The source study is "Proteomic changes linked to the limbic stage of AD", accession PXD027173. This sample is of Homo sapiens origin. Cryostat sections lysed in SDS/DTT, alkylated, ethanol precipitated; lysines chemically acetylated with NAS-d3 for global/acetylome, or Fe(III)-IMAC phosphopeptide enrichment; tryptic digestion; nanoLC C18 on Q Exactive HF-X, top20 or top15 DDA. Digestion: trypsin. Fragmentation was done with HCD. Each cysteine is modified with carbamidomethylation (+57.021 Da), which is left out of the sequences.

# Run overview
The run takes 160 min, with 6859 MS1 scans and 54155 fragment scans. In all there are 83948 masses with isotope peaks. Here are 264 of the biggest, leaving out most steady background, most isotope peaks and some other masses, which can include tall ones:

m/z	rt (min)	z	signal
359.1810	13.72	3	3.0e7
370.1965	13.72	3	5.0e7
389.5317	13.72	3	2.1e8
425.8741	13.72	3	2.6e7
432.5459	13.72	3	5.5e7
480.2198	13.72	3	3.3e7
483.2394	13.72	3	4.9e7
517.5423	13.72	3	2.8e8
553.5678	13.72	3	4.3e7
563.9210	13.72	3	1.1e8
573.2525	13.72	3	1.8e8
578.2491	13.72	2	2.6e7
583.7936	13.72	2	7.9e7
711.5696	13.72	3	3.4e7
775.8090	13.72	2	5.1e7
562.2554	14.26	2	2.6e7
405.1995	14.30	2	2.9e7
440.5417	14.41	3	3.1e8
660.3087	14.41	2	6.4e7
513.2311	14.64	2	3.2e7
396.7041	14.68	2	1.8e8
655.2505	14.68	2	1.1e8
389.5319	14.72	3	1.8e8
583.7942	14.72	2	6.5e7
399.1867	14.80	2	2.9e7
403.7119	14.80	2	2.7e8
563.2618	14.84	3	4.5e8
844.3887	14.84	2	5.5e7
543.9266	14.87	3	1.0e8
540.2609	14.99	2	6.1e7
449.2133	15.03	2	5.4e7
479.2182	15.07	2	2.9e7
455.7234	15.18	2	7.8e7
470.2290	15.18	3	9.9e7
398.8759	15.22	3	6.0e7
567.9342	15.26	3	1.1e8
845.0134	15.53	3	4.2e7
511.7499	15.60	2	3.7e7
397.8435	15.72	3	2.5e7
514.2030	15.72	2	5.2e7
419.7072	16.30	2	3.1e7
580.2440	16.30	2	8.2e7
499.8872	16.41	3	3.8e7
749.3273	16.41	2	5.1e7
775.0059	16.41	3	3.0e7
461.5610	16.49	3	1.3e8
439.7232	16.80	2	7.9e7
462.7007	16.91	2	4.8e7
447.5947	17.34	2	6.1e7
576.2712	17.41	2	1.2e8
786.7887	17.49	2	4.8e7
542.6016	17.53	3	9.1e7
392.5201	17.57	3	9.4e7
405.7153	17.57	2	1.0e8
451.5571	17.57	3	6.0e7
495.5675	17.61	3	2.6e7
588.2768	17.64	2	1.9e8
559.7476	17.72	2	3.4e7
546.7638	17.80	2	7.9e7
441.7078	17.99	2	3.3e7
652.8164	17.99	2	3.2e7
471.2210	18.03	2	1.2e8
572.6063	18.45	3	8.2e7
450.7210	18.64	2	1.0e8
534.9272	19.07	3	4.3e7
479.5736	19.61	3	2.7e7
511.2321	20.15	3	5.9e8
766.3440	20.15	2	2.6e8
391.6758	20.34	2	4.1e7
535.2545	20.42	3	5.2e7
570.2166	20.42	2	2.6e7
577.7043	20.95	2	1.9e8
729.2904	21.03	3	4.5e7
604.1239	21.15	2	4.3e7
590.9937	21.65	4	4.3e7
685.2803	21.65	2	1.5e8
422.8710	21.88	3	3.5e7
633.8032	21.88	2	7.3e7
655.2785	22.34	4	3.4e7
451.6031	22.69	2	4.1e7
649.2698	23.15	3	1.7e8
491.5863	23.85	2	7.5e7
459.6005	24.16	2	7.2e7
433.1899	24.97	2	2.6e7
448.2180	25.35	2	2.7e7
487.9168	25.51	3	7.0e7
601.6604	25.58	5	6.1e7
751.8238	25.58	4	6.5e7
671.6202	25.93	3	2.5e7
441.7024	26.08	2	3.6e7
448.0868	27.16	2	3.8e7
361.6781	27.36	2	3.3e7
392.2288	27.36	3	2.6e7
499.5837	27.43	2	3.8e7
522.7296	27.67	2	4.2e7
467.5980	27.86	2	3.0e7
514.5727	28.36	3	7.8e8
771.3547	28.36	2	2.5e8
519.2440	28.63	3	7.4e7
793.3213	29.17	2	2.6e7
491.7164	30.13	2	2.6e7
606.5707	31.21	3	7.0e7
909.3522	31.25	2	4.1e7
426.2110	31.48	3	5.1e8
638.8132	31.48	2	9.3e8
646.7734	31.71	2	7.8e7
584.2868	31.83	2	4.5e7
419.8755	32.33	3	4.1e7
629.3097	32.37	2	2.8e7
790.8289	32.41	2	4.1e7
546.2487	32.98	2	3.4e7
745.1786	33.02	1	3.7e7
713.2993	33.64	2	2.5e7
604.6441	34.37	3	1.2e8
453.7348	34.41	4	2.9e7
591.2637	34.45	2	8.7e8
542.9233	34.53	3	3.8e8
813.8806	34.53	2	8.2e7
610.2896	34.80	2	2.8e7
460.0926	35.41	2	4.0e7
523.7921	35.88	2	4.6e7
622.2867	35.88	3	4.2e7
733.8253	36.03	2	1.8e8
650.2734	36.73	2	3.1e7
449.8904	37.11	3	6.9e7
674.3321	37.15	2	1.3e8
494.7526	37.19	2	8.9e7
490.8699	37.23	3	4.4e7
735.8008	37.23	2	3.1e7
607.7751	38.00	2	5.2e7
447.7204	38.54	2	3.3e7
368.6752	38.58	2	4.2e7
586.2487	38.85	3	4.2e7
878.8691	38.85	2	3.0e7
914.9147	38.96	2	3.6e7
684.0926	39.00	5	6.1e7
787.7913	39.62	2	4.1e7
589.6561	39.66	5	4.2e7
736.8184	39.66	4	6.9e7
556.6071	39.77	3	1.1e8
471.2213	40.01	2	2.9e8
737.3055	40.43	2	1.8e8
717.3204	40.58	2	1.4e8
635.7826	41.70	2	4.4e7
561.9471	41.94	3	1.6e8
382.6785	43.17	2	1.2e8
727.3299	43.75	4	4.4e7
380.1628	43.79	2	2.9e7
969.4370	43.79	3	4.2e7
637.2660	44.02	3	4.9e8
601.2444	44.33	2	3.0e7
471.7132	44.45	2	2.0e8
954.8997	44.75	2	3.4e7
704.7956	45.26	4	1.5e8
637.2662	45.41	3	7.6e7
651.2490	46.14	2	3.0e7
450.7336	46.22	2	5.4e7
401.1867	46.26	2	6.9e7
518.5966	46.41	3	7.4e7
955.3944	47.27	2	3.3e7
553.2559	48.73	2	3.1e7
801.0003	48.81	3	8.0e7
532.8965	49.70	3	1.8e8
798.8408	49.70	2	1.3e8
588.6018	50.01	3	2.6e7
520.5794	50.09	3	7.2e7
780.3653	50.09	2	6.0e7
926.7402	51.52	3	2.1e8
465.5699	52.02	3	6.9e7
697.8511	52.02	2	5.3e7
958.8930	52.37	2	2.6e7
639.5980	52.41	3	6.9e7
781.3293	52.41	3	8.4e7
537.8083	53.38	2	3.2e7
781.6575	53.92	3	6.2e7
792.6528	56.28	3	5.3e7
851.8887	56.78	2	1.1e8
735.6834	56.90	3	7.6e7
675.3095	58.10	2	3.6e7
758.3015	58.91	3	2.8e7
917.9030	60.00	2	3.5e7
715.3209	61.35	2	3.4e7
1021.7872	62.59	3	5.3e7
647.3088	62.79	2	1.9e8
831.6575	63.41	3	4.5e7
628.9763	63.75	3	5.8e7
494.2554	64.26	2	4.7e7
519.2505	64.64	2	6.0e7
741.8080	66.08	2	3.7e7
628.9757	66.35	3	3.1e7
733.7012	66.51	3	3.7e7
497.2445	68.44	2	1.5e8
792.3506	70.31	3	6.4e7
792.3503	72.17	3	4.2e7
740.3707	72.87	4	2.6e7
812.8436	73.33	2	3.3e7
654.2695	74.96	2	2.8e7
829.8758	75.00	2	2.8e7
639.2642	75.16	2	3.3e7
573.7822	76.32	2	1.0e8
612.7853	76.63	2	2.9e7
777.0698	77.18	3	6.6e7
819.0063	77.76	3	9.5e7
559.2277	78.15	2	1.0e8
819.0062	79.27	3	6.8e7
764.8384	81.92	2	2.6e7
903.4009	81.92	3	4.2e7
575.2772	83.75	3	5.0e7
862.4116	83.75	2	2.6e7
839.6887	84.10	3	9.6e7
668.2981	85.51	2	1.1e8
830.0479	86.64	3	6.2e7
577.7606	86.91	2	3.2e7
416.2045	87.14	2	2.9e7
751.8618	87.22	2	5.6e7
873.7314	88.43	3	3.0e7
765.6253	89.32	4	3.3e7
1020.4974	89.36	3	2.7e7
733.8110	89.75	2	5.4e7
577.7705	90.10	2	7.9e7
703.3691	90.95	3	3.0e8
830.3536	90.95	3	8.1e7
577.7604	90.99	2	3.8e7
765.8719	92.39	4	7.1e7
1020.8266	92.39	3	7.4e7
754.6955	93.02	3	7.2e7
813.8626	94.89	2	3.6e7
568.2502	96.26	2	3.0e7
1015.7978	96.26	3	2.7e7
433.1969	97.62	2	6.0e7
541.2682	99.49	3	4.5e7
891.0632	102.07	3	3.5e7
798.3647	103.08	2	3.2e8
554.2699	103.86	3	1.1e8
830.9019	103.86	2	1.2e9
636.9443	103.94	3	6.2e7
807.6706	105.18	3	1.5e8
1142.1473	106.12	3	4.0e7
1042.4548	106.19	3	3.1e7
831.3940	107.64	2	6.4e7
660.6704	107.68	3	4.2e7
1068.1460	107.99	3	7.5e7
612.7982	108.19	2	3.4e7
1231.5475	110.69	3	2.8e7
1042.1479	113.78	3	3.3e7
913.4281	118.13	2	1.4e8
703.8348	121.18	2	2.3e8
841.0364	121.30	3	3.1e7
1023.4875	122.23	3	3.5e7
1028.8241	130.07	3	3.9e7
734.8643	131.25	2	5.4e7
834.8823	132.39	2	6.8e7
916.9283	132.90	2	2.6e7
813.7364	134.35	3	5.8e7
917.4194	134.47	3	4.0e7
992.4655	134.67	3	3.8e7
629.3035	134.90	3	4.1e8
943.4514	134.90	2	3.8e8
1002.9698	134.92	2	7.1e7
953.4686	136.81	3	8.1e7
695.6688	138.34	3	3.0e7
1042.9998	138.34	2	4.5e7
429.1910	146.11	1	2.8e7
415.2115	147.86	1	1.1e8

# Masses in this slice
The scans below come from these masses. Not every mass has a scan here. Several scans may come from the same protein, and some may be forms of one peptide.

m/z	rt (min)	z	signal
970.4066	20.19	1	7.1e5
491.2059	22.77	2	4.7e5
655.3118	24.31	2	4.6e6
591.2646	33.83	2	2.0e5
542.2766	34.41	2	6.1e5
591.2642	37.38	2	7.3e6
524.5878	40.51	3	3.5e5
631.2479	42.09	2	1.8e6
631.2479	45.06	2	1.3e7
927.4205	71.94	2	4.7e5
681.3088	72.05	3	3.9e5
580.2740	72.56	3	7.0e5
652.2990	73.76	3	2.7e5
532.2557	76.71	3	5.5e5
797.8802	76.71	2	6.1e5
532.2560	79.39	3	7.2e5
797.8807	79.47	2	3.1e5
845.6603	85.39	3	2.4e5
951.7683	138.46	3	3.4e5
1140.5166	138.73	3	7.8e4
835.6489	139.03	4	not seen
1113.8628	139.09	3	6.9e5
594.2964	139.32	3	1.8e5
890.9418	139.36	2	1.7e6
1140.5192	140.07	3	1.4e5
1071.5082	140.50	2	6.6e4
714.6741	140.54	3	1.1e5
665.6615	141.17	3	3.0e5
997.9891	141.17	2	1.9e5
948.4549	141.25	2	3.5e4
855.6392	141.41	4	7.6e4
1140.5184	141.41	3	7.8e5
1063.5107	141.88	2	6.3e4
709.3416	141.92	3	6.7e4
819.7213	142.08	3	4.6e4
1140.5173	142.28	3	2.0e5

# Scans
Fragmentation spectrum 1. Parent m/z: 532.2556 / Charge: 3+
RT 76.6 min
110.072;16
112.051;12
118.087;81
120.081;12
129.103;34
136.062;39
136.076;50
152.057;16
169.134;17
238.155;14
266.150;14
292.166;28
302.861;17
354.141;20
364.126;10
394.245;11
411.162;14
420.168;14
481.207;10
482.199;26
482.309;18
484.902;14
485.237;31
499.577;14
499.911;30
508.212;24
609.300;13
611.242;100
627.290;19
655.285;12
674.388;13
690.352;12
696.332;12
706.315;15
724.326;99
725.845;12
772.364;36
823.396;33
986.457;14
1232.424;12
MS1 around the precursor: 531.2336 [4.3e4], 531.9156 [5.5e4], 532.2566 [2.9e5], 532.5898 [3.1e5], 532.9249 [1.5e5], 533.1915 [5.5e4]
What it could be:
* TDHGAEIVYKS(ph)PVV	99%
Assigned peaks: 611.242: b6; 724.326: b7; 118.087: y1; 136.076: Y immonium; 772.364: y6; 823.396: b8; 292.166: int. YK; 482.199: b5; 354.141: b3; 110.072: H immonium; 706.315: b7-H2O; 411.162: b4; 986.457: b9; 609.300: y5; 674.388: y6-H3PO4; 690.352: b13-H3PO4++; 696.332: a7; 364.126: int. S(ph)PV; 481.207: y4

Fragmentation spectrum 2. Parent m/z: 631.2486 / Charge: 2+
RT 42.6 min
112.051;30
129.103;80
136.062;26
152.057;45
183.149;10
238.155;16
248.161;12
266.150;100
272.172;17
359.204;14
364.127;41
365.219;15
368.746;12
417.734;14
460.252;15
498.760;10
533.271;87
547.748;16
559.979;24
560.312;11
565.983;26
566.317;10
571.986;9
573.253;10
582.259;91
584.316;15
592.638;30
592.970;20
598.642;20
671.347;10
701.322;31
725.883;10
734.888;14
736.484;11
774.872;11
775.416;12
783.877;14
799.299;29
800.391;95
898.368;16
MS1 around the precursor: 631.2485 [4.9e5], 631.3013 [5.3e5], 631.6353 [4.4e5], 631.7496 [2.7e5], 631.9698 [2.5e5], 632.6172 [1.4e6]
What it could be:
* S(ph)PVVS(ph)GDTSPR	95%
Assigned peaks: 266.150: b3-H3PO4; 800.391: y8-H3PO4; 582.259: parent-H3PO4++; 364.127: b3; 701.322: y7-H3PO4; 799.299: y7; 272.172: y2; 898.368: y8; 547.748: y10++; 365.219: b4-H3PO4; 460.252: y4; 359.204: y3; 498.760: y10-H3PO4++

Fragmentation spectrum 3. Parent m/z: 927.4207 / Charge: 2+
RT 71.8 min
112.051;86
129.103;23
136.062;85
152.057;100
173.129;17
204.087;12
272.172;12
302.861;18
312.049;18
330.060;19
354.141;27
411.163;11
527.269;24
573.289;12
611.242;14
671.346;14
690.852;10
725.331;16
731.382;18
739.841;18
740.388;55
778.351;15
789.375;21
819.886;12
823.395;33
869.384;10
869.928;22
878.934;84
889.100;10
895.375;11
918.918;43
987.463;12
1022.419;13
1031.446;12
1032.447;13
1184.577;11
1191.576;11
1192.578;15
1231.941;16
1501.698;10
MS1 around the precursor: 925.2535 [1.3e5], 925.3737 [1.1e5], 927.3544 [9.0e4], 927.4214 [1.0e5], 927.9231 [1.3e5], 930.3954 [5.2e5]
Against scan 1, this peptide measures about 259.08 Da heavier. Recurring here: scan 1's b3, b4, b6 and b8. Moved by the same mass: scan 1's y6 to 1031.446 (y9 here).
What it could be:
* TDHGAEIVYKS(ph)PVVSGD	70%
Assigned peaks: 823.395: b8; 354.141: b3; 611.242: b6; 1032.447: y9 isotope; 573.289: y6; 1031.446: y9; 411.163: b4

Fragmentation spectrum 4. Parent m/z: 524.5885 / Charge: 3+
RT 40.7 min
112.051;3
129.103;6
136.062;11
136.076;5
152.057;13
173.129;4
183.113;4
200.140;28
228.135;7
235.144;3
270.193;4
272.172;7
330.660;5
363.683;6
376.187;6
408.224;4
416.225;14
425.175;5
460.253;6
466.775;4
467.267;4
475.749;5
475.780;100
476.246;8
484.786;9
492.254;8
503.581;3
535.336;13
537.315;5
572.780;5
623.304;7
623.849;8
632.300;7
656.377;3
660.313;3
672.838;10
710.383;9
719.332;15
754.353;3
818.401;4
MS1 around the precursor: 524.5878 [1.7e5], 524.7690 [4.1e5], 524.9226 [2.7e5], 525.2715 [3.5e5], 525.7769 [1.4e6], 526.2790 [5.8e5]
What it could be:
* VYKS(ph)PVVSGDTSPR	90%
Assigned peaks: 719.332: y7; 632.300: y6; 272.172: y2; 460.253: y4; 136.076: Y immonium; 818.401: y8; 235.144: a2; 656.377: b6-H3PO4; 754.353: b6

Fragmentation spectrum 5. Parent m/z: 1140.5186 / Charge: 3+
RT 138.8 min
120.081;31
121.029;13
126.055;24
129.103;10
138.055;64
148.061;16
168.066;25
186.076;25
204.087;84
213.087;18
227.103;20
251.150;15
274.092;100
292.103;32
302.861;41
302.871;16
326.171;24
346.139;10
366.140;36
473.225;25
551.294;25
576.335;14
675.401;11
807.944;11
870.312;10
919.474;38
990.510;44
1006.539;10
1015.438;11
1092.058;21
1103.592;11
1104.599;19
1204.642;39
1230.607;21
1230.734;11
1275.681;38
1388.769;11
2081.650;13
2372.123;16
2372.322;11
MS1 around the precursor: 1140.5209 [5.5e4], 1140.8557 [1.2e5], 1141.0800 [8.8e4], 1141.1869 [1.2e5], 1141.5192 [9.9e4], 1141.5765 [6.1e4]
What it could be:
* HLSNVS(ph)STGSIDM(ox)VDS(ph)PQLATLADEVSASLAK	25%
* HLSNVSS(ph)TGSIDM(ox)VDS(ph)PQLATLADEVSASLAK	25%
* HLSNVSSTGS(ph)IDM(ox)VDS(ph)PQLATLADEVSASLAK	15%
* HLSNVSST(ph)GSIDM(ox)VDS(ph)PQLATLADEVSASLAK	10%
Assigned peaks, assuming the first: 990.510: y10; 1204.642: y12; 1275.681: y13; 919.474: y9; 551.294: b5; 251.150: b2; 576.335: y6; 1103.592: y11; 675.401: y7; 1388.769: y14; 129.103: y1-H2O

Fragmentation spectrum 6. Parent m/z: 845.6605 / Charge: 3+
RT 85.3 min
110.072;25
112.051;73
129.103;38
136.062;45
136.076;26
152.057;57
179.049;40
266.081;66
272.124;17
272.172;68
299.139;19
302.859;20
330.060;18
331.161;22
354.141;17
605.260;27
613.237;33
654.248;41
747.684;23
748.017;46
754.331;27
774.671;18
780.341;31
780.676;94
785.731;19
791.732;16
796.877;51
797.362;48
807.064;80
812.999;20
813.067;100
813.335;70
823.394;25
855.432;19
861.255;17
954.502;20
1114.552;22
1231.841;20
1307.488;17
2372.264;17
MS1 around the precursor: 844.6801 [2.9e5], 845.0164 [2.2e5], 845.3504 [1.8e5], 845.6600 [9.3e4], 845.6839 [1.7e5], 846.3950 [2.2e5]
What it could be:
* TDHGAEIVYKS(ph)PVVS(ph)GDT(ph)S(ph)PR	80%
Assigned peaks: 272.172: y2; 136.076: Y immonium; 823.394: b8; 110.072: H immonium; 1114.552: b10; 812.999: parent-H3PO4+++; 354.141: b3; 861.255: y7-H3PO4

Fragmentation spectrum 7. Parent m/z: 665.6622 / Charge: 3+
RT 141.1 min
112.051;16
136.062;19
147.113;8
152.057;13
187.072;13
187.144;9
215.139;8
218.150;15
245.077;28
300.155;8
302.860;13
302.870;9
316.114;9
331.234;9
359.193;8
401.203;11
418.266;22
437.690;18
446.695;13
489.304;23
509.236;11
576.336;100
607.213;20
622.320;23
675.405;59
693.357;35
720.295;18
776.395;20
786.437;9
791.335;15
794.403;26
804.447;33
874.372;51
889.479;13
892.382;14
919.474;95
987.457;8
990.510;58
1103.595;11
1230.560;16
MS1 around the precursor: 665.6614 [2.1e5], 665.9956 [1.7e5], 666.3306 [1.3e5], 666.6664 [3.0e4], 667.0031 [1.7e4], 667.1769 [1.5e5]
What it could be:
* VDS(ph)PQLATLADEVSASLAK	99%
Assigned peaks: 576.336: y6; 919.474: y9; 675.405: y7; 990.510: y10; 874.372: b8-H2O; 693.357: b7-H3PO4; 804.447: y8; 245.077: int. DE; 794.403: b8-H3PO4; 489.304: y5; 622.320: b6-H3PO4; 418.266: y4; 607.213: b5; 720.295: b6; 218.150: y2; 791.335: b7; 892.382: b8; 187.072: int. AD; 1103.595: y11; 509.236: b5-H3PO4; 401.203: int. TLAD; 316.114: int. ADE; 187.144: int. TL-CO; 786.437: y8-H2O; 331.234: y3; 215.139: int. TL; 147.113: y1; 300.155: int. LAD; 359.193: int. SASL; 987.457: b9-H2O

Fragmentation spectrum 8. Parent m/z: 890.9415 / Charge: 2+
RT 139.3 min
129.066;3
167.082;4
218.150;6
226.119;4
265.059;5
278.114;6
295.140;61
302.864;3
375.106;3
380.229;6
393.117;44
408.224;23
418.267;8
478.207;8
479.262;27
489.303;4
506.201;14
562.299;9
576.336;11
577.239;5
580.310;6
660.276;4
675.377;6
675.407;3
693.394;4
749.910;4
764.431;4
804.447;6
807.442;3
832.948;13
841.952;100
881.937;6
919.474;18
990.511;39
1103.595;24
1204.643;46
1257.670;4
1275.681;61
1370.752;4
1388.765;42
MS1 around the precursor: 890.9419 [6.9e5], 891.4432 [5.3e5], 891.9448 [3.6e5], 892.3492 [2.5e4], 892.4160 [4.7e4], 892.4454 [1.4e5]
Compared with scan 7, the neutral mass is about 214.10 Da lighter. Shared peaks include that scan's y4, y5, y6, y7, y8, y9, y10 and y11. Moved by the same mass: that scan's b5 to 393.117 (b3 here), b6 to 506.201 (b4 here), b7 to 577.239 (b5 here).
What it could be:
* S(ph)PQLATLADEVSASLAK	99%
Assigned peaks: 841.952: parent-H3PO4++; 1275.681: y13; 295.140: b3-H3PO4; 1204.643: y12; 393.117: b3; 1388.765: y14; 990.511: y10; 479.262: b5-H3PO4; 1103.595: y11; 408.224: b4-H3PO4; 919.474: y9; 506.201: b4; 576.336: y6; 418.267: y4; 478.207: a4; 218.150: y2; 804.447: y8; 580.310: b6-H3PO4; 881.937: parent-H2O++; 577.239: b5; 265.059: b2; 764.431: b8-H3PO4; 693.394: b7-H3PO4; 1257.670: y13-H2O; 226.119: int. PQ; 489.303: y5; 660.276: b6-H2O; 1370.752: y14-H2O; 749.910: y15-H2O++; 167.082: b2-H3PO4; 807.442: y16++; 375.106: b3-H2O; 675.407: y7

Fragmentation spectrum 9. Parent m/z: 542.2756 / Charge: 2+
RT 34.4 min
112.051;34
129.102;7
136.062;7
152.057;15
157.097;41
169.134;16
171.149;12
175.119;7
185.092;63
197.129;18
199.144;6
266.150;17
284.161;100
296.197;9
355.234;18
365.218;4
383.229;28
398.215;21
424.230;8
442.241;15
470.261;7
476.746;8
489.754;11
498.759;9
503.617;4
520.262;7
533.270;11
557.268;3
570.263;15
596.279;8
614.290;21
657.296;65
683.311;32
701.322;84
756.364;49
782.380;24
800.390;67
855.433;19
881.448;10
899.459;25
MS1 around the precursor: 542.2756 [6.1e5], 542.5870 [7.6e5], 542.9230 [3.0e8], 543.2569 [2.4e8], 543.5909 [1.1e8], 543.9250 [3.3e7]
What it could be:
* SPVVSGDTS(-h2o)PR	55%
* SPVVSGDT(-h2o)SPR	35%
Assigned peaks, assuming the first: 284.161: b3; 701.322: y7; 800.390: y8; 185.092: b2; 157.097: a2; 683.311: y7-H2O; 383.229: b4; 899.459: y9; 782.380: y8-H2O; 614.290: y6; 197.129: int. PV; 355.234: a4; 266.150: b3-H2O; 169.134: int. PV-CO; 442.241: y4; 171.149: int. VV-CO; 533.270: parent-H2O++; 489.754: y10-H2O++; 881.448: y9-H2O; 296.197: int. PVV; 498.759: y10++; 596.279: y6-H2O; 424.230: y4-H2O; 175.119: y1; 470.261: b5; 199.144: int. VV; 365.218: b4-H2O; 557.268: y5

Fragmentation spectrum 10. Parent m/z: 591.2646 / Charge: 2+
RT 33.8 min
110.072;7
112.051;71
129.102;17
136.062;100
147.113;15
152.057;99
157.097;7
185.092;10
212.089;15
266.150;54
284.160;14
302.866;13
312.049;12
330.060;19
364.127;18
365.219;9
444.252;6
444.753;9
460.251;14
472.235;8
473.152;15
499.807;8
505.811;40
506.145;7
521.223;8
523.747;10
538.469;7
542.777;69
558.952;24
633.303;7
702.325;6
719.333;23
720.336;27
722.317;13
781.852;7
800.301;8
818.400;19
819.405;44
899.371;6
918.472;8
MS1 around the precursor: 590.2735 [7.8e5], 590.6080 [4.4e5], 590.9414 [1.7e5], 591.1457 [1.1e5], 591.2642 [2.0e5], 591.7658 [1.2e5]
Against scan 2, this peptide measures about 79.97 Da lighter. Shared peaks include that scan's b3 and y4. Shifted by that mass: scan 2's y7 to 719.333, y8 to 818.400.
What it could be:
* S(ph)PVVSGDTSPR	90%
Assigned peaks: 266.150: b3-H3PO4; 719.333: y7; 818.400: y8; 364.127: b3; 460.251: y4; 365.219: b4-H3PO4

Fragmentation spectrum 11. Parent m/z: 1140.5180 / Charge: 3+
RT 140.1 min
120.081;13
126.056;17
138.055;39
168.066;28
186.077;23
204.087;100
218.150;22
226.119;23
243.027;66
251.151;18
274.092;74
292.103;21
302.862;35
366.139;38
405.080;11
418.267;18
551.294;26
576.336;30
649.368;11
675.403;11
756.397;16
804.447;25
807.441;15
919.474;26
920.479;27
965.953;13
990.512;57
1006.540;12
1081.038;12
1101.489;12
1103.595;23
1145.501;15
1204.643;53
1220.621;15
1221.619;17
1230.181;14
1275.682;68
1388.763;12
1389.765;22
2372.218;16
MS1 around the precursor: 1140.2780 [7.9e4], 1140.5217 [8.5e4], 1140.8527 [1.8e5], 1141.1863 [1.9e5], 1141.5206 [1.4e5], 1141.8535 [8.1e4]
What it could be:
* HLSNVSS(ph)TGSIDM(ox)VDS(ph)PQLATLADEVSASLAK	20%
* HLSNVS(ph)STGSIDM(ox)VDS(ph)PQLATLADEVSASLAK	20%
* HLSNVS(ph)STGS(ph)IDM(ox)VDSPQLATLADEVSASLAK	10%
* HLSNVSS(ph)TGS(ph)IDM(ox)VDSPQLATLADEVSASLAK	10%
Assigned peaks, assuming the first: 1275.682: y13; 990.512: y10; 1204.643: y12; 576.336: y6; 920.479: y9 isotope; 551.294: b5; 919.474: y9; 804.447: y8; 1103.595: y11; 218.150: y2; 418.267: y4; 251.151: b2; 1145.501: b11-H2O; 807.441: y16++; 1388.763: y14; 675.403: y7

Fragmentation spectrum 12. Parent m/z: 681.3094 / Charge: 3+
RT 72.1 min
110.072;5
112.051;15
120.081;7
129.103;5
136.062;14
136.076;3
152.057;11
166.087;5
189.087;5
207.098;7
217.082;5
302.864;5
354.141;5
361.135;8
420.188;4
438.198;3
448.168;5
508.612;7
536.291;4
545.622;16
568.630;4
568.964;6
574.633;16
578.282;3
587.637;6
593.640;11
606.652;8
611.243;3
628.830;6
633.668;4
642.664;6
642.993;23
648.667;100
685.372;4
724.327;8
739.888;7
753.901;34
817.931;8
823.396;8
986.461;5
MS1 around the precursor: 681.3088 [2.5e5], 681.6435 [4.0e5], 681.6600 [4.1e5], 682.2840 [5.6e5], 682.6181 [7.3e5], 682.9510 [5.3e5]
Relative to scan 1, the neutral mass is about 447.16 Da heavier. Recurring here: that scan's b3, b6, b7, b8 and b9.
What it could be:
* TDHGAEIVYKS(ph)PVVSGDTS	85%
Assigned peaks: 361.135: y4-H2O; 724.327: b7; 823.396: b8; 207.098: y2; 739.888: b14-H3PO4++; 189.087: a2; 448.168: y5-H2O; 354.141: b3; 110.072: H immonium; 217.082: b2; 986.461: b9; 136.076: Y immonium; 611.243: b6

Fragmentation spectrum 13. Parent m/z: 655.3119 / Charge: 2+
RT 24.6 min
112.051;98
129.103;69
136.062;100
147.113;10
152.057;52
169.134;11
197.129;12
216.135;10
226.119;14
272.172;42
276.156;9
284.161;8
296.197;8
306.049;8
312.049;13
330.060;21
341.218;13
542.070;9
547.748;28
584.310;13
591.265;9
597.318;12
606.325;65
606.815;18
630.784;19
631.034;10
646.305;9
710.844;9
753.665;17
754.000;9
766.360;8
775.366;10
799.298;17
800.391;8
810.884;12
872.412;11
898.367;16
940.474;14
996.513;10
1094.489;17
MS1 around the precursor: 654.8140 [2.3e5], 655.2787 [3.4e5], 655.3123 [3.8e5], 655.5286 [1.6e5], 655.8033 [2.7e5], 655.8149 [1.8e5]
Relative to scan 2, the neutral mass is about 48.13 Da heavier. Shared peaks include scan 2's y2, y7, y8 and y10++.
What it could be:
* KSPVVSGDTS(ph)PR	80%
* KSPVVS(ph)GDTSPR	5%
Assigned peaks, assuming the first: 606.325: parent-H3PO4++; 272.172: y2; 547.748: y10++; 799.298: y7; 1094.489: y10; 898.367: y8; 940.474: b10-H3PO4; 996.513: y10-H3PO4; 216.135: b2; 646.305: parent-H2O++; 591.265: y11++; 296.197: int. PVV; 800.391: y8-H3PO4; 284.161: int. SPV

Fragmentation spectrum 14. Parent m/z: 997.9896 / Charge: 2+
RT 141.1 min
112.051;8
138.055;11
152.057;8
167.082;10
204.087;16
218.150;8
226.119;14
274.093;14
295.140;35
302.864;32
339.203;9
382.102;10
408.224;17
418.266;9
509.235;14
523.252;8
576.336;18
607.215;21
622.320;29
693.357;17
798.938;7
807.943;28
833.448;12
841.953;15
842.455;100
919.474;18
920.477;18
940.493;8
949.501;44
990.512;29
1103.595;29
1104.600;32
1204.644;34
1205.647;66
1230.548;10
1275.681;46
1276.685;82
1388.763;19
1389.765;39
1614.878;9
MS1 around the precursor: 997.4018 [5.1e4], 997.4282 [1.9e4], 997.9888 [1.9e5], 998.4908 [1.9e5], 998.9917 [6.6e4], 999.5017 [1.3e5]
Same neutral mass as scan 7, in a different charge state and at about the same time. Shared peaks include scan 7's b5, y2, y4, y6, y9, y10 and y11.
What it could be:
* VDS(ph)PQLATLADEVSASLAK	99%
Assigned peaks: 1275.681: y13; 1204.644: y12; 1104.600: y11 isotope; 990.512: y10; 622.320: b6-H3PO4; 1103.595: y11; 607.215: b5; 1388.763: y14; 576.336: y6; 920.477: y9 isotope; 919.474: y9; 693.357: b7-H3PO4; 841.953: y17-H3PO4++; 509.235: b5-H3PO4; 382.102: b3; 339.203: int. PQL; 418.266: y4; 218.150: y2

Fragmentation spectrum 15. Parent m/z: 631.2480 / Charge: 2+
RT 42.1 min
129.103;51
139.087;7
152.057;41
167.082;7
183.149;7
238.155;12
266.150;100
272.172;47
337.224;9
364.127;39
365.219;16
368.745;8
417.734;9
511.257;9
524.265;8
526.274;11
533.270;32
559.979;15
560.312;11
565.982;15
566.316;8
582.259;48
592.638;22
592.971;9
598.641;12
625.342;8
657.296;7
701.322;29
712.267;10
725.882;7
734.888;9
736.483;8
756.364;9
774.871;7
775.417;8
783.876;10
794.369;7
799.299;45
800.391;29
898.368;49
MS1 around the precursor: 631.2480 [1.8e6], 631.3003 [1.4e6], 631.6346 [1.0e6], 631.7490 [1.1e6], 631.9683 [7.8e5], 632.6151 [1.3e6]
Same precursor as scan 2. A modification may sit on another residue here, which would move the fragments between the two sites. Shared peaks include scan 2's b3, y2, y7 and y8.
What it could be:
* S(ph)PVVSGDTS(ph)PR	95%
Assigned peaks: 266.150: b3-H3PO4; 898.368: y8; 582.259: parent-H3PO4++; 272.172: y2; 799.299: y7; 364.127: b3; 701.322: y7-H3PO4; 800.391: y8-H3PO4; 365.219: b4-H3PO4; 712.267: y6; 167.082: b2-H3PO4

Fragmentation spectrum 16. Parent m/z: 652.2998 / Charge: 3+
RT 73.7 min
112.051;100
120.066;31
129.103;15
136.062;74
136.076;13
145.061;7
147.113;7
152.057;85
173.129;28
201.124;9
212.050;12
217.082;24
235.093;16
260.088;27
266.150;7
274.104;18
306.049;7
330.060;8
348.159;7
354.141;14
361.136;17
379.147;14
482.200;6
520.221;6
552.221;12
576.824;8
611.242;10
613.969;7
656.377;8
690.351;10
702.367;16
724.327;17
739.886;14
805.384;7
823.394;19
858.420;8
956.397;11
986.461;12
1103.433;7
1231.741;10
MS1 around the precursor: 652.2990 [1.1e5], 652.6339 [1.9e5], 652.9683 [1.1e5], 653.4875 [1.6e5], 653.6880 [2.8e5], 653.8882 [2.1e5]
Relative to scan 12, the neutral mass is about 87.03 Da lighter. Shared peaks include that scan's b2, b3, b6, b7, b8 and b9. Shifted by that mass: that scan's y2 to 120.066 (y1 here).
What it could be:
* TDHGAEIVYKS(ph)PVVSGDT	99%
Assigned peaks: 120.066: y1; 260.088: int. SGD; 217.082: b2; 823.394: b8; 274.104: y3-H2O; 724.327: b7; 361.136: y4-H2O; 235.093: y2; 739.886: b14-H3PO4++; 354.141: b3; 379.147: y4; 136.076: Y immonium; 986.461: b9; 690.351: b13-H3PO4++; 611.242: b6; 805.384: b8-H2O; 482.200: b5

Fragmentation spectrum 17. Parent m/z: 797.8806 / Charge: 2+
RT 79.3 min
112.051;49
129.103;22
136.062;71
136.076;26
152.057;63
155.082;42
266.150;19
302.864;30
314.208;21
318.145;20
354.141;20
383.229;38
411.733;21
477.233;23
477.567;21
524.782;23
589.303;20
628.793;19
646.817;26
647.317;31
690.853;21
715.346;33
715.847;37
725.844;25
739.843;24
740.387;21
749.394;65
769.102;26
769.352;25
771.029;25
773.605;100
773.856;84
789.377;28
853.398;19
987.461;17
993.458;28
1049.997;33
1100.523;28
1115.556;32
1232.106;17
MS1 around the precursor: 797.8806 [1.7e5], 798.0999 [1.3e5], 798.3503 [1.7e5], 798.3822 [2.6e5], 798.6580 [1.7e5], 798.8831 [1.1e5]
What it could be:
* TDHGAEIVYKS(ph)PVV	45%
Assigned peaks: 383.229: y4-H3PO4; 789.377: parent-NH3++; 136.076: Y immonium; 314.208: y3; 354.141: b3

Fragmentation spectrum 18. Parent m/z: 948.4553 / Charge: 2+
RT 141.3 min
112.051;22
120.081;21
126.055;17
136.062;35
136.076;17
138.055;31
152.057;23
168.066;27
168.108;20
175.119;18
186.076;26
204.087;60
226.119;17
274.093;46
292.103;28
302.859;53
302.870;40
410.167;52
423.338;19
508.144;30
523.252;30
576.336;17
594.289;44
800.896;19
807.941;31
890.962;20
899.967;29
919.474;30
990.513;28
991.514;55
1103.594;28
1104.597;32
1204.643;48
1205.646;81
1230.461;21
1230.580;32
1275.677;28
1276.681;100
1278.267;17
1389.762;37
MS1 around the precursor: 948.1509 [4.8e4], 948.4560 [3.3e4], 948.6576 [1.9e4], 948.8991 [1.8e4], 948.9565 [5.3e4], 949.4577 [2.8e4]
Compared with scan 14, this peptide measures about 99.07 Da lighter. The peaks in common include scan 14's y6, y9, y10, y11, y12 and y13. Moved by the same mass: scan 14's b5 to 508.144 (b4 here).
What it could be:
* DS(ph)PQLATLADEVSASLAK	90%
Assigned peaks: 410.167: b4-H3PO4; 1204.643: y12; 594.289: b6-H3PO4; 1104.597: y11 isotope; 523.252: b5-H3PO4; 508.144: b4; 919.474: y9; 1275.677: y13; 990.513: y10; 1103.594: y11; 576.336: y6

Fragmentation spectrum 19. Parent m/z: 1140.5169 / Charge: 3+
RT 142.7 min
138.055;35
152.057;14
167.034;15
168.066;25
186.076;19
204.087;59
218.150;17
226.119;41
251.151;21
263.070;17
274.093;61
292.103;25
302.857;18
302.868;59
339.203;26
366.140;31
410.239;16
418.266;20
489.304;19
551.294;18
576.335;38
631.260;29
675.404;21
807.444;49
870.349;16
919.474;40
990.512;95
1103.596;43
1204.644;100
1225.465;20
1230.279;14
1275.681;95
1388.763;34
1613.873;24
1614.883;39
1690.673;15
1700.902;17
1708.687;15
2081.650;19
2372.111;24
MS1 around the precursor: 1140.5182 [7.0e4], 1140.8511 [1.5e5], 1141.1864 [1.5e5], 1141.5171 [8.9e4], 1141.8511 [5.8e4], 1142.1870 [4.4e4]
What it could be:
* HLSNVS(ph)S(ph)TGSIDM(ox)VDSPQLATLADEVSASLAK	20%
* HLS(ph)NVSS(ph)TGSIDM(ox)VDSPQLATLADEVSASLAK	10%
* HLS(ph)NVS(ph)STGSIDM(ox)VDSPQLATLADEVSASLAK	10%
* HLSNVS(ph)ST(ph)GSIDM(ox)VDSPQLATLADEVSASLAK	10%
Assigned peaks, assuming the first: 1204.644: y12; 1275.681: y13; 990.512: y10; 807.444: y16++; 1103.596: y11; 226.119: int. PQ; 919.474: y9; 1614.883: y16 isotope; 576.335: y6; 1388.763: y14; 339.203: int. PQL; 1613.873: y16; 675.404: y7; 251.151: b2; 418.266: y4; 1225.465: b11-H2O; 489.304: y5; 551.294: b5; 263.070: int. DM(ox); 218.150: y2; 1700.902: y17; 410.239: int. PQLA; 1708.687: b16-H3PO4

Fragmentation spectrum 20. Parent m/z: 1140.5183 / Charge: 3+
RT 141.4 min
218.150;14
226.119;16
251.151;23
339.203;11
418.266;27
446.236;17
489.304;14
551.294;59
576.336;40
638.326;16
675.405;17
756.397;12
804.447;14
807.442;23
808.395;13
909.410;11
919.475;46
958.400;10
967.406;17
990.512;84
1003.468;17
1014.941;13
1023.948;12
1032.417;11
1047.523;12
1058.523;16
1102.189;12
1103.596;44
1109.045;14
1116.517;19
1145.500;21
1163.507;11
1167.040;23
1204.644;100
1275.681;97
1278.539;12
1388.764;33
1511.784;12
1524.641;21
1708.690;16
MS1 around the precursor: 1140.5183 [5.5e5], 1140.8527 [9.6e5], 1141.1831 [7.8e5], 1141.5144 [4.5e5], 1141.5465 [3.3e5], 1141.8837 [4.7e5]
Relative to scan 7, the neutral mass is about 1424.57 Da heavier. Recurring here: that scan's y4, y5, y6, y7, y8, y9, y10 and y11.
What it could be:
* HLSNVSS(ph)TGSIDM(ox)VDS(ph)PQLATLADEVSASLAK	55%
* HLSNVSST(ph)GSIDM(ox)VDS(ph)PQLATLADEVSASLAK	25%
* HLSNVSSTGS(ph)IDM(ox)VDS(ph)PQLATLADEVSASLAK	15%
Assigned peaks, assuming the first: 1204.644: y12; 1275.681: y13; 990.512: y10; 551.294: b5; 919.475: y9; 1103.596: y11; 576.336: y6; 1388.764: y14; 418.266: y4; 251.151: b2; 807.442: y16++; 1145.500: b11-H2O; 1524.641: b14; 967.406: b18-H3PO4++; 675.405: y7; 1708.690: b16-H3PO4; 226.119: int. PQ; 638.326: b6; 489.304: y5; 218.150: y2; 804.447: y8; 808.395: b8-H3PO4; 1023.948: b19-H3PO4++; 1278.539: b12; 339.203: int. PQL; 1032.417: b10-H2O; 1163.507: b11

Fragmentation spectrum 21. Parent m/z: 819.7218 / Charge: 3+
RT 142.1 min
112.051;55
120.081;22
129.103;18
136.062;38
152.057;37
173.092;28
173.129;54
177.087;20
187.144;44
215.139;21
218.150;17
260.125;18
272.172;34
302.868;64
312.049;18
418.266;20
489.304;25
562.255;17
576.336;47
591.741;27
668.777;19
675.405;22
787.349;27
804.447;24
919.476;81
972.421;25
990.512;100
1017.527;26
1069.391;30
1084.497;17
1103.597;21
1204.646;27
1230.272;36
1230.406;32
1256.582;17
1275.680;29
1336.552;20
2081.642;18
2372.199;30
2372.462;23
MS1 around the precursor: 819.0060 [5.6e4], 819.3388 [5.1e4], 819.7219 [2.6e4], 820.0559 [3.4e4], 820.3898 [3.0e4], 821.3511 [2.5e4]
Relative to scan 7, the neutral mass is about 462.18 Da heavier. Recurring here: that scan's y4, y5, y6, y7, y8, y9, y10 and y11. Shifted by that mass: scan 7's b5 to 1069.391 (b9 here).
What it could be:
* SIDM(ox)VDS(ph)PQLATLADEVSASLAK	95%
Assigned peaks: 990.512: y10; 919.476: y9; 173.129: a2; 576.336: y6; 187.144: int. TL-CO; 1069.391: b9; 1275.680: y13; 173.092: int. AT; 1204.646: y12; 489.304: y5; 804.447: y8; 675.405: y7; 215.139: int. TL; 1103.597: y11; 418.266: y4; 1336.552: b12-H2O; 129.103: y1-H2O; 218.150: y2; 562.255: b5; 1084.497: b10-H3PO4; 1256.582: b12-H3PO4

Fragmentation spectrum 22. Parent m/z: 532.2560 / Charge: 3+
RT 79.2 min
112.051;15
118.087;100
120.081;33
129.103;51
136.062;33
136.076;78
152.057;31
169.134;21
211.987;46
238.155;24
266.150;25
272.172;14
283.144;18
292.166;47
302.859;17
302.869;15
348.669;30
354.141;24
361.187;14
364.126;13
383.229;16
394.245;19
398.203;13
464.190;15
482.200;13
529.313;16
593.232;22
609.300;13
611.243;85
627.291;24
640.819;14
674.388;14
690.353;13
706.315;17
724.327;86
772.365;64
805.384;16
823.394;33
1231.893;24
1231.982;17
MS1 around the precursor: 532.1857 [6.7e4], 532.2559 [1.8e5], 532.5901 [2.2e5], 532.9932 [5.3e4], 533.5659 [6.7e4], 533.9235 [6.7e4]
The same precursor as scan 1, but 3 min later. The peaks in common include that scan's b3, b5, b6, b7, b8, y1, y5 and y6.
What it could be:
* TDHGAEIVYKS(ph)PVV	99%
Assigned peaks: 118.087: y1; 724.327: b7; 611.243: b6; 136.076: Y immonium; 772.365: y6; 292.166: int. YK; 823.394: b8; 354.141: b3; 593.232: b6-H2O; 706.315: b7-H2O; 805.384: b8-H2O; 383.229: y4-H3PO4; 464.190: b5-H2O; 674.388: y6-H3PO4; 640.819: b12-H3PO4++; 364.126: int. S(ph)PV; 690.353: b13-H3PO4++; 609.300: y5; 482.200: b5

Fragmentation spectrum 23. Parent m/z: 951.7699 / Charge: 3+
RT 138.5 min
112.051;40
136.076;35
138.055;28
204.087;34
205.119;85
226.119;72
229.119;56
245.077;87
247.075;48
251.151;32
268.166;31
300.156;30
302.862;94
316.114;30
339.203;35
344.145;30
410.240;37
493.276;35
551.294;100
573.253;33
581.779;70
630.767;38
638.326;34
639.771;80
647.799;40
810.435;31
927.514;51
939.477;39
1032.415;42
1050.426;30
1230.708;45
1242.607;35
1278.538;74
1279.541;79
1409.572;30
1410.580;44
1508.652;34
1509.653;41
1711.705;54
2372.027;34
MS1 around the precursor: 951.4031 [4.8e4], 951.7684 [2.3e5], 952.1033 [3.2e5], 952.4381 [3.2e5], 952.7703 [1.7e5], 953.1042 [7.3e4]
What it could be:
* HLSNVSS(ph)TGSIDMVDSPQLATLADEVS	45%
* HLSNVSST(ph)GSIDMVDSPQLATLADEVS	20%
* HLSNVSSTGS(ph)IDMVDSPQLATLADEVS	15%
Assigned peaks, assuming the first: 551.294: b5; 205.119: y2; 639.771: b12++; 1279.541: b12 isotope; 1278.538: b12; 1410.580: b13 isotope; 1032.415: b10-H2O; 1509.653: b14 isotope; 630.767: b12-H2O++; 410.240: int. PQLA; 339.203: int. PQL; 1508.652: b14; 638.326: b6; 573.253: b11-H2O++; 251.151: b2; 316.114: int. ADE; 1409.572: b13; 344.145: int. DEV; 1050.426: b10; 300.156: int. LAD

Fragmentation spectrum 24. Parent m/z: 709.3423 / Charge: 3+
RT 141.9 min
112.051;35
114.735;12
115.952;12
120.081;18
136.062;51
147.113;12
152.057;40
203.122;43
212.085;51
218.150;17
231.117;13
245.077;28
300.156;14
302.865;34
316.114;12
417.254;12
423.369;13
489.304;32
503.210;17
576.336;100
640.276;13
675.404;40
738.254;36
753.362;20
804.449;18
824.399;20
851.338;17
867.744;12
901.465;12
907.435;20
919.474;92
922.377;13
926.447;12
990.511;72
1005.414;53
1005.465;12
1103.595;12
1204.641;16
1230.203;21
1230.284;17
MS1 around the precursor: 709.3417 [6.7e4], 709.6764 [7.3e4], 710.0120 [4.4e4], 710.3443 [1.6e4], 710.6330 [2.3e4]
Against scan 7, the neutral mass is about 131.04 Da heavier. The peaks in common include that scan's y2, y5, y6, y7, y8, y9, y10 and y11. Moved by the same mass: that scan's b5 to 738.254 (b6 here), b6 to 851.338 (b7 here), b7 to 922.377 (b8 here).
What it could be:
* MVDS(ph)PQLATLADEVSASLAK	99%
Assigned peaks: 576.336: y6; 919.474: y9; 990.511: y10; 1005.414: b9-H2O; 203.122: a2; 675.404: y7; 738.254: b6; 489.304: y5; 245.077: int. DE; 824.399: b8-H3PO4; 753.362: b7-H3PO4; 804.449: y8; 218.150: y2; 851.338: b7; 1204.641: y12; 300.156: int. LAD; 640.276: b6-H3PO4; 922.377: b8; 231.117: b2; 1103.595: y11; 316.114: int. ADE; 147.113: y1; 901.465: y9-H2O

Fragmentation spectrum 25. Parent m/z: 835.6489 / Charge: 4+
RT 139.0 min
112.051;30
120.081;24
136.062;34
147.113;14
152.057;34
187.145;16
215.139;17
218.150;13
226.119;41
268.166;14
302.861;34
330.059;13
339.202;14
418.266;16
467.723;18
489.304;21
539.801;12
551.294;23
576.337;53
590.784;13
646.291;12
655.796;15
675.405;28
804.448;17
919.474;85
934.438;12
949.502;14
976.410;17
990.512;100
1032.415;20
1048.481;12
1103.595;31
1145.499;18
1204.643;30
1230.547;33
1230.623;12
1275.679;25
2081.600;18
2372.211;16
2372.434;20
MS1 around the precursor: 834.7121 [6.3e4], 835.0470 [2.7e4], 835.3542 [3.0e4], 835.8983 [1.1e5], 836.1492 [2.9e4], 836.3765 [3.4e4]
What it could be:
* HLSNVSS(ph)TGSIDM(ox)VDSPQLATLADEVSASLAK	35%
* HLSNVS(ph)STGSIDM(ox)VDSPQLATLADEVSASLAK	35%
* HLSNVSST(ph)GSIDM(ox)VDSPQLATLADEVSASLAK	15%
* HLSNVSSTGS(ph)IDM(ox)VDSPQLATLADEVSASLAK	5%
Assigned peaks, assuming the first: 990.512: y10; 919.474: y9; 576.337: y6; 226.119: int. PQ; 1103.595: y11; 1204.643: y12; 675.405: y7; 1275.679: y13; 551.294: b5; 489.304: y5; 1032.415: b10-H2O; 1145.499: b11-H2O; 976.410: b18++; 804.448: y8; 215.139: int. TL; 187.145: int. TL-CO; 418.266: y4; 147.113: y1; 339.202: int. PQL; 590.784: b12-H3PO4++; 218.150: y2

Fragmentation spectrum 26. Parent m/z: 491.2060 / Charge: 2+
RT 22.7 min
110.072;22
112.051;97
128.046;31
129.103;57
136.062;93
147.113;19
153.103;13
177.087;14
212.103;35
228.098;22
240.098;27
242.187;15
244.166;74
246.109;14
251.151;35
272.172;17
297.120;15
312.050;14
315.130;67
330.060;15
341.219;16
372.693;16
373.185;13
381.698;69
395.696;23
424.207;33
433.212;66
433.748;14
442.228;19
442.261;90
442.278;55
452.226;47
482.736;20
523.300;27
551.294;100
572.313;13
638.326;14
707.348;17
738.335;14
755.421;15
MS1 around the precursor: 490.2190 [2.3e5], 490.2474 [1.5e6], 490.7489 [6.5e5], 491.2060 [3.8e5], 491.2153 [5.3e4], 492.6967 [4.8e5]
What it could be:
* HLSNVSS(ph)TG	95%
Assigned peaks: 551.294: b5; 452.226: b4; 251.151: b2; 523.300: a5; 110.072: H immonium; 707.348: b7-H3PO4; 246.109: y3-H3PO4; 177.087: y2; 638.326: b6

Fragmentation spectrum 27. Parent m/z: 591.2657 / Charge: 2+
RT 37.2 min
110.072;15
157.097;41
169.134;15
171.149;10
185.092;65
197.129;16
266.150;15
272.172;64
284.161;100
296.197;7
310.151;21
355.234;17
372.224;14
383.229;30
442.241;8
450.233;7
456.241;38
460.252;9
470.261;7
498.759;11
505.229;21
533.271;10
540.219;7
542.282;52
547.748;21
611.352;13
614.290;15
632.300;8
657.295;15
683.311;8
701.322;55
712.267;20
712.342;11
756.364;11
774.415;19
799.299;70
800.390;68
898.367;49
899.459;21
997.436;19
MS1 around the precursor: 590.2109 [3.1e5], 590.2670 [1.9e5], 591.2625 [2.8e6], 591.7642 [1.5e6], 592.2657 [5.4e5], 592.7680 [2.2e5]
Relative to scan 15, the neutral mass is about 79.96 Da lighter. Shared peaks include scan 15's y2, y6, y7 and y8. Shifted by that mass: that scan's b3 to 284.161.
What it could be:
* SPVVSGDTS(ph)PR	95%
* SPVVSGDT(ph)SPR	5%
Assigned peaks, assuming the first: 284.161: b3; 799.299: y7; 800.390: y8-H3PO4; 185.092: b2; 272.172: y2; 701.322: y7-H3PO4; 898.367: y8; 157.097: a2; 383.229: b4; 899.459: y9-H3PO4; 547.748: y10++; 712.267: y6; 997.436: y9; 355.234: a4; 197.129: int. PV; 169.134: int. PV-CO; 614.290: y6-H3PO4; 266.150: b3-H2O; 498.759: y10-H3PO4++; 442.241: y4-H3PO4; 540.219: y4; 450.233: y9-H3PO4++; 296.197: int. PVV; 470.261: b5

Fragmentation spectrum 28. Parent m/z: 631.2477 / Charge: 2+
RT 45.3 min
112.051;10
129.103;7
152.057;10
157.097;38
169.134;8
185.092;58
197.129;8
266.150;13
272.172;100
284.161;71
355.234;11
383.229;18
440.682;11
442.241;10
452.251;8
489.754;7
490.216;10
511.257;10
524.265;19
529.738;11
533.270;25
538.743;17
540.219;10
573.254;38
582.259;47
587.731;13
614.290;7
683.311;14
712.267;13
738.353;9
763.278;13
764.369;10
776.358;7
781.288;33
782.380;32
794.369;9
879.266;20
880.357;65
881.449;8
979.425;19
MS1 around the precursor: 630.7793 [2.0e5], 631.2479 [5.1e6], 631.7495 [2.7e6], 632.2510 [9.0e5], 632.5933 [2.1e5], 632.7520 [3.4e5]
Compared with scan 27, the neutral mass is about 79.96 Da heavier. Shared peaks include that scan's b2, b3, b4, y2, y4 and y6. Shifted by that mass, divided by the ion's charge: scan 27's y7 to 879.266, y10++ to 587.731.
What it could be:
* SPVVS(ph)GDTS(ph)PR	95%
Assigned peaks: 272.172: y2; 284.161: b3; 880.357: y8-H3PO4; 185.092: b2; 582.259: parent-H3PO4++; 157.097: a2; 781.288: y7-H3PO4; 879.266: y7; 979.425: y9-H3PO4; 383.229: b4; 538.743: y10-H3PO4++; 587.731: y10++; 266.150: b3-H2O; 712.267: y6; 355.234: a4; 440.682: y8-H3PO4++; 540.219: y4; 490.216: y9-H3PO4++; 442.241: y4-H3PO4; 169.134: int. PV-CO; 452.251: b5-H3PO4; 197.129: int. PV; 614.290: y6-H3PO4

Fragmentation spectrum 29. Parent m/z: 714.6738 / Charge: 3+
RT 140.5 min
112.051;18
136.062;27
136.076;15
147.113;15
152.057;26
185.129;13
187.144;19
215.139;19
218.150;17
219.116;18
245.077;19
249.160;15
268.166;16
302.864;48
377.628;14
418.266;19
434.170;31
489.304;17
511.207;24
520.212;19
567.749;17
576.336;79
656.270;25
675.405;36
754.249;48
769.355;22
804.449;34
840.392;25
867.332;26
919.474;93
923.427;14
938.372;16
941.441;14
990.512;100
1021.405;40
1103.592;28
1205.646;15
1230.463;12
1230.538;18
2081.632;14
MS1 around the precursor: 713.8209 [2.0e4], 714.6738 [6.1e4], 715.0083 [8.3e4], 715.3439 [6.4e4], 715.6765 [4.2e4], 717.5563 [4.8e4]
Against scan 24, this peptide measures about 15.99 Da heavier. Recurring here: scan 24's y2, y5, y6, y7, y8, y9, y10 and y11. Moved by the same mass: that scan's b6 to 754.249, b7 to 867.332, b8 to 938.372.
What it could be:
* M(ox)VDS(ph)PQLATLADEVSASLAK	98%
Assigned peaks: 990.512: y10; 919.474: y9; 576.336: y6; 754.249: b6; 1021.405: b9-H2O; 675.405: y7; 804.449: y8; 1103.592: y11; 867.332: b7; 656.270: b6-H3PO4; 840.392: b8-H3PO4; 769.355: b7-H3PO4; 418.266: y4; 215.139: int. TL; 187.144: int. TL-CO; 245.077: int. DE; 219.116: a2; 218.150: y2; 489.304: y5; 938.372: b8; 147.113: y1; 941.441: b9-H3PO4; 185.129: int. LA

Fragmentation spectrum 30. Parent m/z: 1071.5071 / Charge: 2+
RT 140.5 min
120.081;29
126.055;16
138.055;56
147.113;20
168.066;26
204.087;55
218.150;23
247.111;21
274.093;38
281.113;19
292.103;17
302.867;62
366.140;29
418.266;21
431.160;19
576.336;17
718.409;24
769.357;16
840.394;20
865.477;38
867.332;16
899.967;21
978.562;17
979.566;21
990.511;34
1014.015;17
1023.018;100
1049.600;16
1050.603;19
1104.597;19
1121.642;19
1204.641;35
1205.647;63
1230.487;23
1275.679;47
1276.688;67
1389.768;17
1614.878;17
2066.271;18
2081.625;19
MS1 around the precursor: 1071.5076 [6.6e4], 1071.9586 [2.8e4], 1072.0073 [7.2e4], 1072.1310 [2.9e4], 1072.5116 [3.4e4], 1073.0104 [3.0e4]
Same neutral mass as scan 29, at another charge and at about the same time. Recurring here: that scan's b7, y1, y2, y4, y6 and y10.
What it could be:
* M(ox)VDS(ph)PQLATLADEVSASLAK	90%
Assigned peaks: 1276.688: y13 isotope; 1275.679: y13; 1204.641: y12; 990.511: y10; 218.150: y2; 418.266: y4; 247.111: b2; 840.394: b8-H3PO4; 147.113: y1; 431.160: b4-H3PO4; 576.336: y6; 867.332: b7; 769.357: b7-H3PO4

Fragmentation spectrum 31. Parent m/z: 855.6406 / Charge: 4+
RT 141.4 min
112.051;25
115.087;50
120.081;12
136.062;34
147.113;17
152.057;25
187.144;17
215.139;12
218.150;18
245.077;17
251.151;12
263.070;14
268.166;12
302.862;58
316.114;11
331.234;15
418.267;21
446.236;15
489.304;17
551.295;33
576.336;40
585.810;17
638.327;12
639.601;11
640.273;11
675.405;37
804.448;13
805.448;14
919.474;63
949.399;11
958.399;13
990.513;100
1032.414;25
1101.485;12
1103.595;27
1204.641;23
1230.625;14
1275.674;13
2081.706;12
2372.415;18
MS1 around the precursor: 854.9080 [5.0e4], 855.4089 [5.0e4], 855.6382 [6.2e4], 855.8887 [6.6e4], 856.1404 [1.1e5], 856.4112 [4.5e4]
What it could be:
* HLSNVSS(ph)TGSIDM(ox)VDS(ph)PQLATLADEVSASLAK	35%
* HLSNVSST(ph)GSIDM(ox)VDS(ph)PQLATLADEVSASLAK	15%
* HLSNVSS(ph)TGS(ph)IDM(ox)VDSPQLATLADEVSASLAK	15%
* HLSNVSSTGS(ph)IDM(ox)VDS(ph)PQLATLADEVSASLAK	10%
Assigned peaks, assuming the first: 990.513: y10; 919.474: y9; 576.336: y6; 675.405: y7; 551.295: b5; 1103.595: y11; 1032.414: b10-H2O; 1204.641: y12; 418.267: y4; 218.150: y2; 245.077: int. DE; 187.144: int. TL-CO; 489.304: y5; 147.113: y1; 331.234: y3; 263.070: int. DM(ox); 804.448: y8; 1275.674: y13; 215.139: int. TL; 251.151: b2; 638.327: b6; 316.114: int. ADE

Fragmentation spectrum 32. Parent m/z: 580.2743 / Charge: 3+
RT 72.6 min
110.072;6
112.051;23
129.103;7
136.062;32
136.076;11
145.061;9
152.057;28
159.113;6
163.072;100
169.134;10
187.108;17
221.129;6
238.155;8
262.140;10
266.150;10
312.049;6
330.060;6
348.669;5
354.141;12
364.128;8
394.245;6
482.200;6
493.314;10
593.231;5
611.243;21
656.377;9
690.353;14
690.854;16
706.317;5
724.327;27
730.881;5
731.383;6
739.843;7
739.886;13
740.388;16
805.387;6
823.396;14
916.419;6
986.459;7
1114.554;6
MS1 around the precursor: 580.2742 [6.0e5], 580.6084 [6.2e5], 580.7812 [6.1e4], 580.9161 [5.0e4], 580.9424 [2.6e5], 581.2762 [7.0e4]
Compared with scan 22, the neutral mass is about 144.05 Da heavier. Recurring here: that scan's b3, b5, b6, b7 and b8. Shifted by that mass: scan 22's y1 to 262.140 (y3 here), y6 to 916.419 (y8 here).
What it could be:
* TDHGAEIVYKS(ph)PVVSG	99%
Assigned peaks: 163.072: y2; 724.327: b7; 611.243: b6; 187.108: int. VS; 740.388: b14-H3PO4++ isotope; 690.854: b13-H3PO4++ isotope; 690.353: b13-H3PO4++; 823.396: b8; 739.886: b14-H3PO4++; 354.141: b3; 136.076: Y immonium; 262.140: y3; 145.061: y2-H2O; 364.128: int. S(ph)PV; 986.459: b9; 805.387: b8-H2O; 159.113: int. VS-CO; 110.072: H immonium; 482.200: b5; 916.419: y8; 1114.554: b10; 593.231: b6-H2O; 706.317: b7-H2O

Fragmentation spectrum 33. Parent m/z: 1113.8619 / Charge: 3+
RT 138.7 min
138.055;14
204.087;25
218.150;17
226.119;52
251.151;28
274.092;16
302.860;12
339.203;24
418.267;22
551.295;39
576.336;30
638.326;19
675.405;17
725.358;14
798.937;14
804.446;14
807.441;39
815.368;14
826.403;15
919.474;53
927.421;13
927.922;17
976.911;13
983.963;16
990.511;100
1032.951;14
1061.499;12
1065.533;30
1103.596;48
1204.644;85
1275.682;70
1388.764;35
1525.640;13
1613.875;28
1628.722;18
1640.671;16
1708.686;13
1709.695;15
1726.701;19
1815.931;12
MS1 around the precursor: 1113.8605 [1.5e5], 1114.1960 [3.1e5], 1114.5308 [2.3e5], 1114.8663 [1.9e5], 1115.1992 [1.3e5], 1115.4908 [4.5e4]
Against scan 21, this peptide measures about 882.42 Da heavier. Shared peaks include scan 21's y6, y7, y8, y9, y10, y11, y12 and y13.
What it could be:
* HLSNVSSTGS(ph)IDM(ox)VDSPQLATLADEVSASLAK	90%
Assigned peaks: 990.511: y10; 1204.644: y12; 1275.682: y13; 919.474: y9; 226.119: int. PQ; 1103.596: y11; 551.295: b5; 807.441: y16++; 1388.764: y14; 1065.533: b11-H3PO4; 576.336: y6; 1613.875: y16; 251.151: b2; 339.203: int. PQL; 418.267: y4; 638.326: b6; 1726.701: b16; 1628.722: b16-H3PO4; 675.405: y7; 218.150: y2; 927.922: b18-H3PO4++ isotope; 983.963: b19-H3PO4++; 1709.695: b16-H2O isotope; 826.403: b8; 1032.951: b19++; 804.446: y8; 725.358: b7; 927.421: b18-H3PO4++; 1708.686: b16-H2O; 1815.931: y18

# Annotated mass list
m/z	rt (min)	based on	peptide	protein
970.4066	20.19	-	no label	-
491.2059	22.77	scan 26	HLSNVSS(ph)TG	MAPT
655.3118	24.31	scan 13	KSPVVSGDTS(ph)PR (site uncertain)	MAPT
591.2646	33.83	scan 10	S(ph)PVVSGDTSPR	MAPT
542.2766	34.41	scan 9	SPVVSGDTS(-h2o)PR (site uncertain)	MAPT
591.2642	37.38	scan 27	SPVVSGDTS(ph)PR (site uncertain)	MAPT
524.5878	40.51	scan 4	VYKS(ph)PVVSGDTSPR	MAPT
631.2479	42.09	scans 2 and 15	S(ph)PVVS(ph)GDTSPR	MAPT
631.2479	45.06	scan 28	SPVVS(ph)GDTS(ph)PR	MAPT
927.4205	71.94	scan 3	TDHGAEIVYKS(ph)PVVSGD (uncertain)	MAPT, if the peptide is right
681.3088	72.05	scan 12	TDHGAEIVYKS(ph)PVVSGDTS	MAPT
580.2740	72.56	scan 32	TDHGAEIVYKS(ph)PVVSG	MAPT
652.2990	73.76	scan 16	TDHGAEIVYKS(ph)PVVSGDT	MAPT
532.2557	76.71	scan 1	TDHGAEIVYKS(ph)PVV	MAPT
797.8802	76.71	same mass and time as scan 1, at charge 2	TDHGAEIVYKS(ph)PVV	MAPT
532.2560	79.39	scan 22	TDHGAEIVYKS(ph)PVV	MAPT
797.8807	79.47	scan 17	TDHGAEIVYKS(ph)PVV (only a guess)	MAPT, if the peptide is right
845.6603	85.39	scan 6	TDHGAEIVYKS(ph)PVVS(ph)GDT(ph)S(ph)PR (uncertain)	MAPT, if the peptide is right
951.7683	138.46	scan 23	HLSNVSS(ph)TGSIDMVDSPQLATLADEVS (site uncertain)	MAPT
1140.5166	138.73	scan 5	HLSNVS(ph)STGSIDM(ox)VDS(ph)PQLATLADEVSASLAK (only a guess)	MAPT, if the peptide is right
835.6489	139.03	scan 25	HLSNVSS(ph)TGSIDM(ox)VDSPQLATLADEVSASLAK (site uncertain)	MAPT
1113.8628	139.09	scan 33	HLSNVSSTGS(ph)IDM(ox)VDSPQLATLADEVSASLAK	MAPT
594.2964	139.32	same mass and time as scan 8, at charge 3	S(ph)PQLATLADEVSASLAK	MAPT
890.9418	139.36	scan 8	S(ph)PQLATLADEVSASLAK	MAPT
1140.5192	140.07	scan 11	HLSNVSS(ph)TGSIDM(ox)VDS(ph)PQLATLADEVSASLAK (only a guess)	MAPT, if the peptide is right
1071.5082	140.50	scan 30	M(ox)VDS(ph)PQLATLADEVSASLAK	MAPT
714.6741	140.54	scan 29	M(ox)VDS(ph)PQLATLADEVSASLAK	MAPT
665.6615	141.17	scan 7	VDS(ph)PQLATLADEVSASLAK	MAPT
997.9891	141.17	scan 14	VDS(ph)PQLATLADEVSASLAK	MAPT
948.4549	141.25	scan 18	DS(ph)PQLATLADEVSASLAK	MAPT
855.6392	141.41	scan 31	HLSNVSS(ph)TGSIDM(ox)VDS(ph)PQLATLADEVSASLAK (only a guess)	MAPT, if the peptide is right
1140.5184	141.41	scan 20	HLSNVSS(ph)TGSIDM(ox)VDS(ph)PQLATLADEVSASLAK (site uncertain)	MAPT
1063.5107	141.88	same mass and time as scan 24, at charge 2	MVDS(ph)PQLATLADEVSASLAK	MAPT
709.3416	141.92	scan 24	MVDS(ph)PQLATLADEVSASLAK	MAPT
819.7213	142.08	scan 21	SIDM(ox)VDS(ph)PQLATLADEVSASLAK	MAPT
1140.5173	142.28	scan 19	HLSNVS(ph)S(ph)TGSIDM(ox)VDSPQLATLADEVSASLAK (only a guess)	MAPT, if the peptide is right

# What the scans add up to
- Scans 1, 2, 4, 7, 8, 9, 10, 12, 13, 14, 15, 16, 18, 20, 21, 22, 23, 24, 25, 26, 27, 28, 29, 30, 32 and 33: 15 peptides of Microtubule-associated protein tau (MAPT, P10636). These scans cover residues 703-755 of its 758 residues. Scans 3, 5, 6, 11, 17, 19 and 31 may belong here too.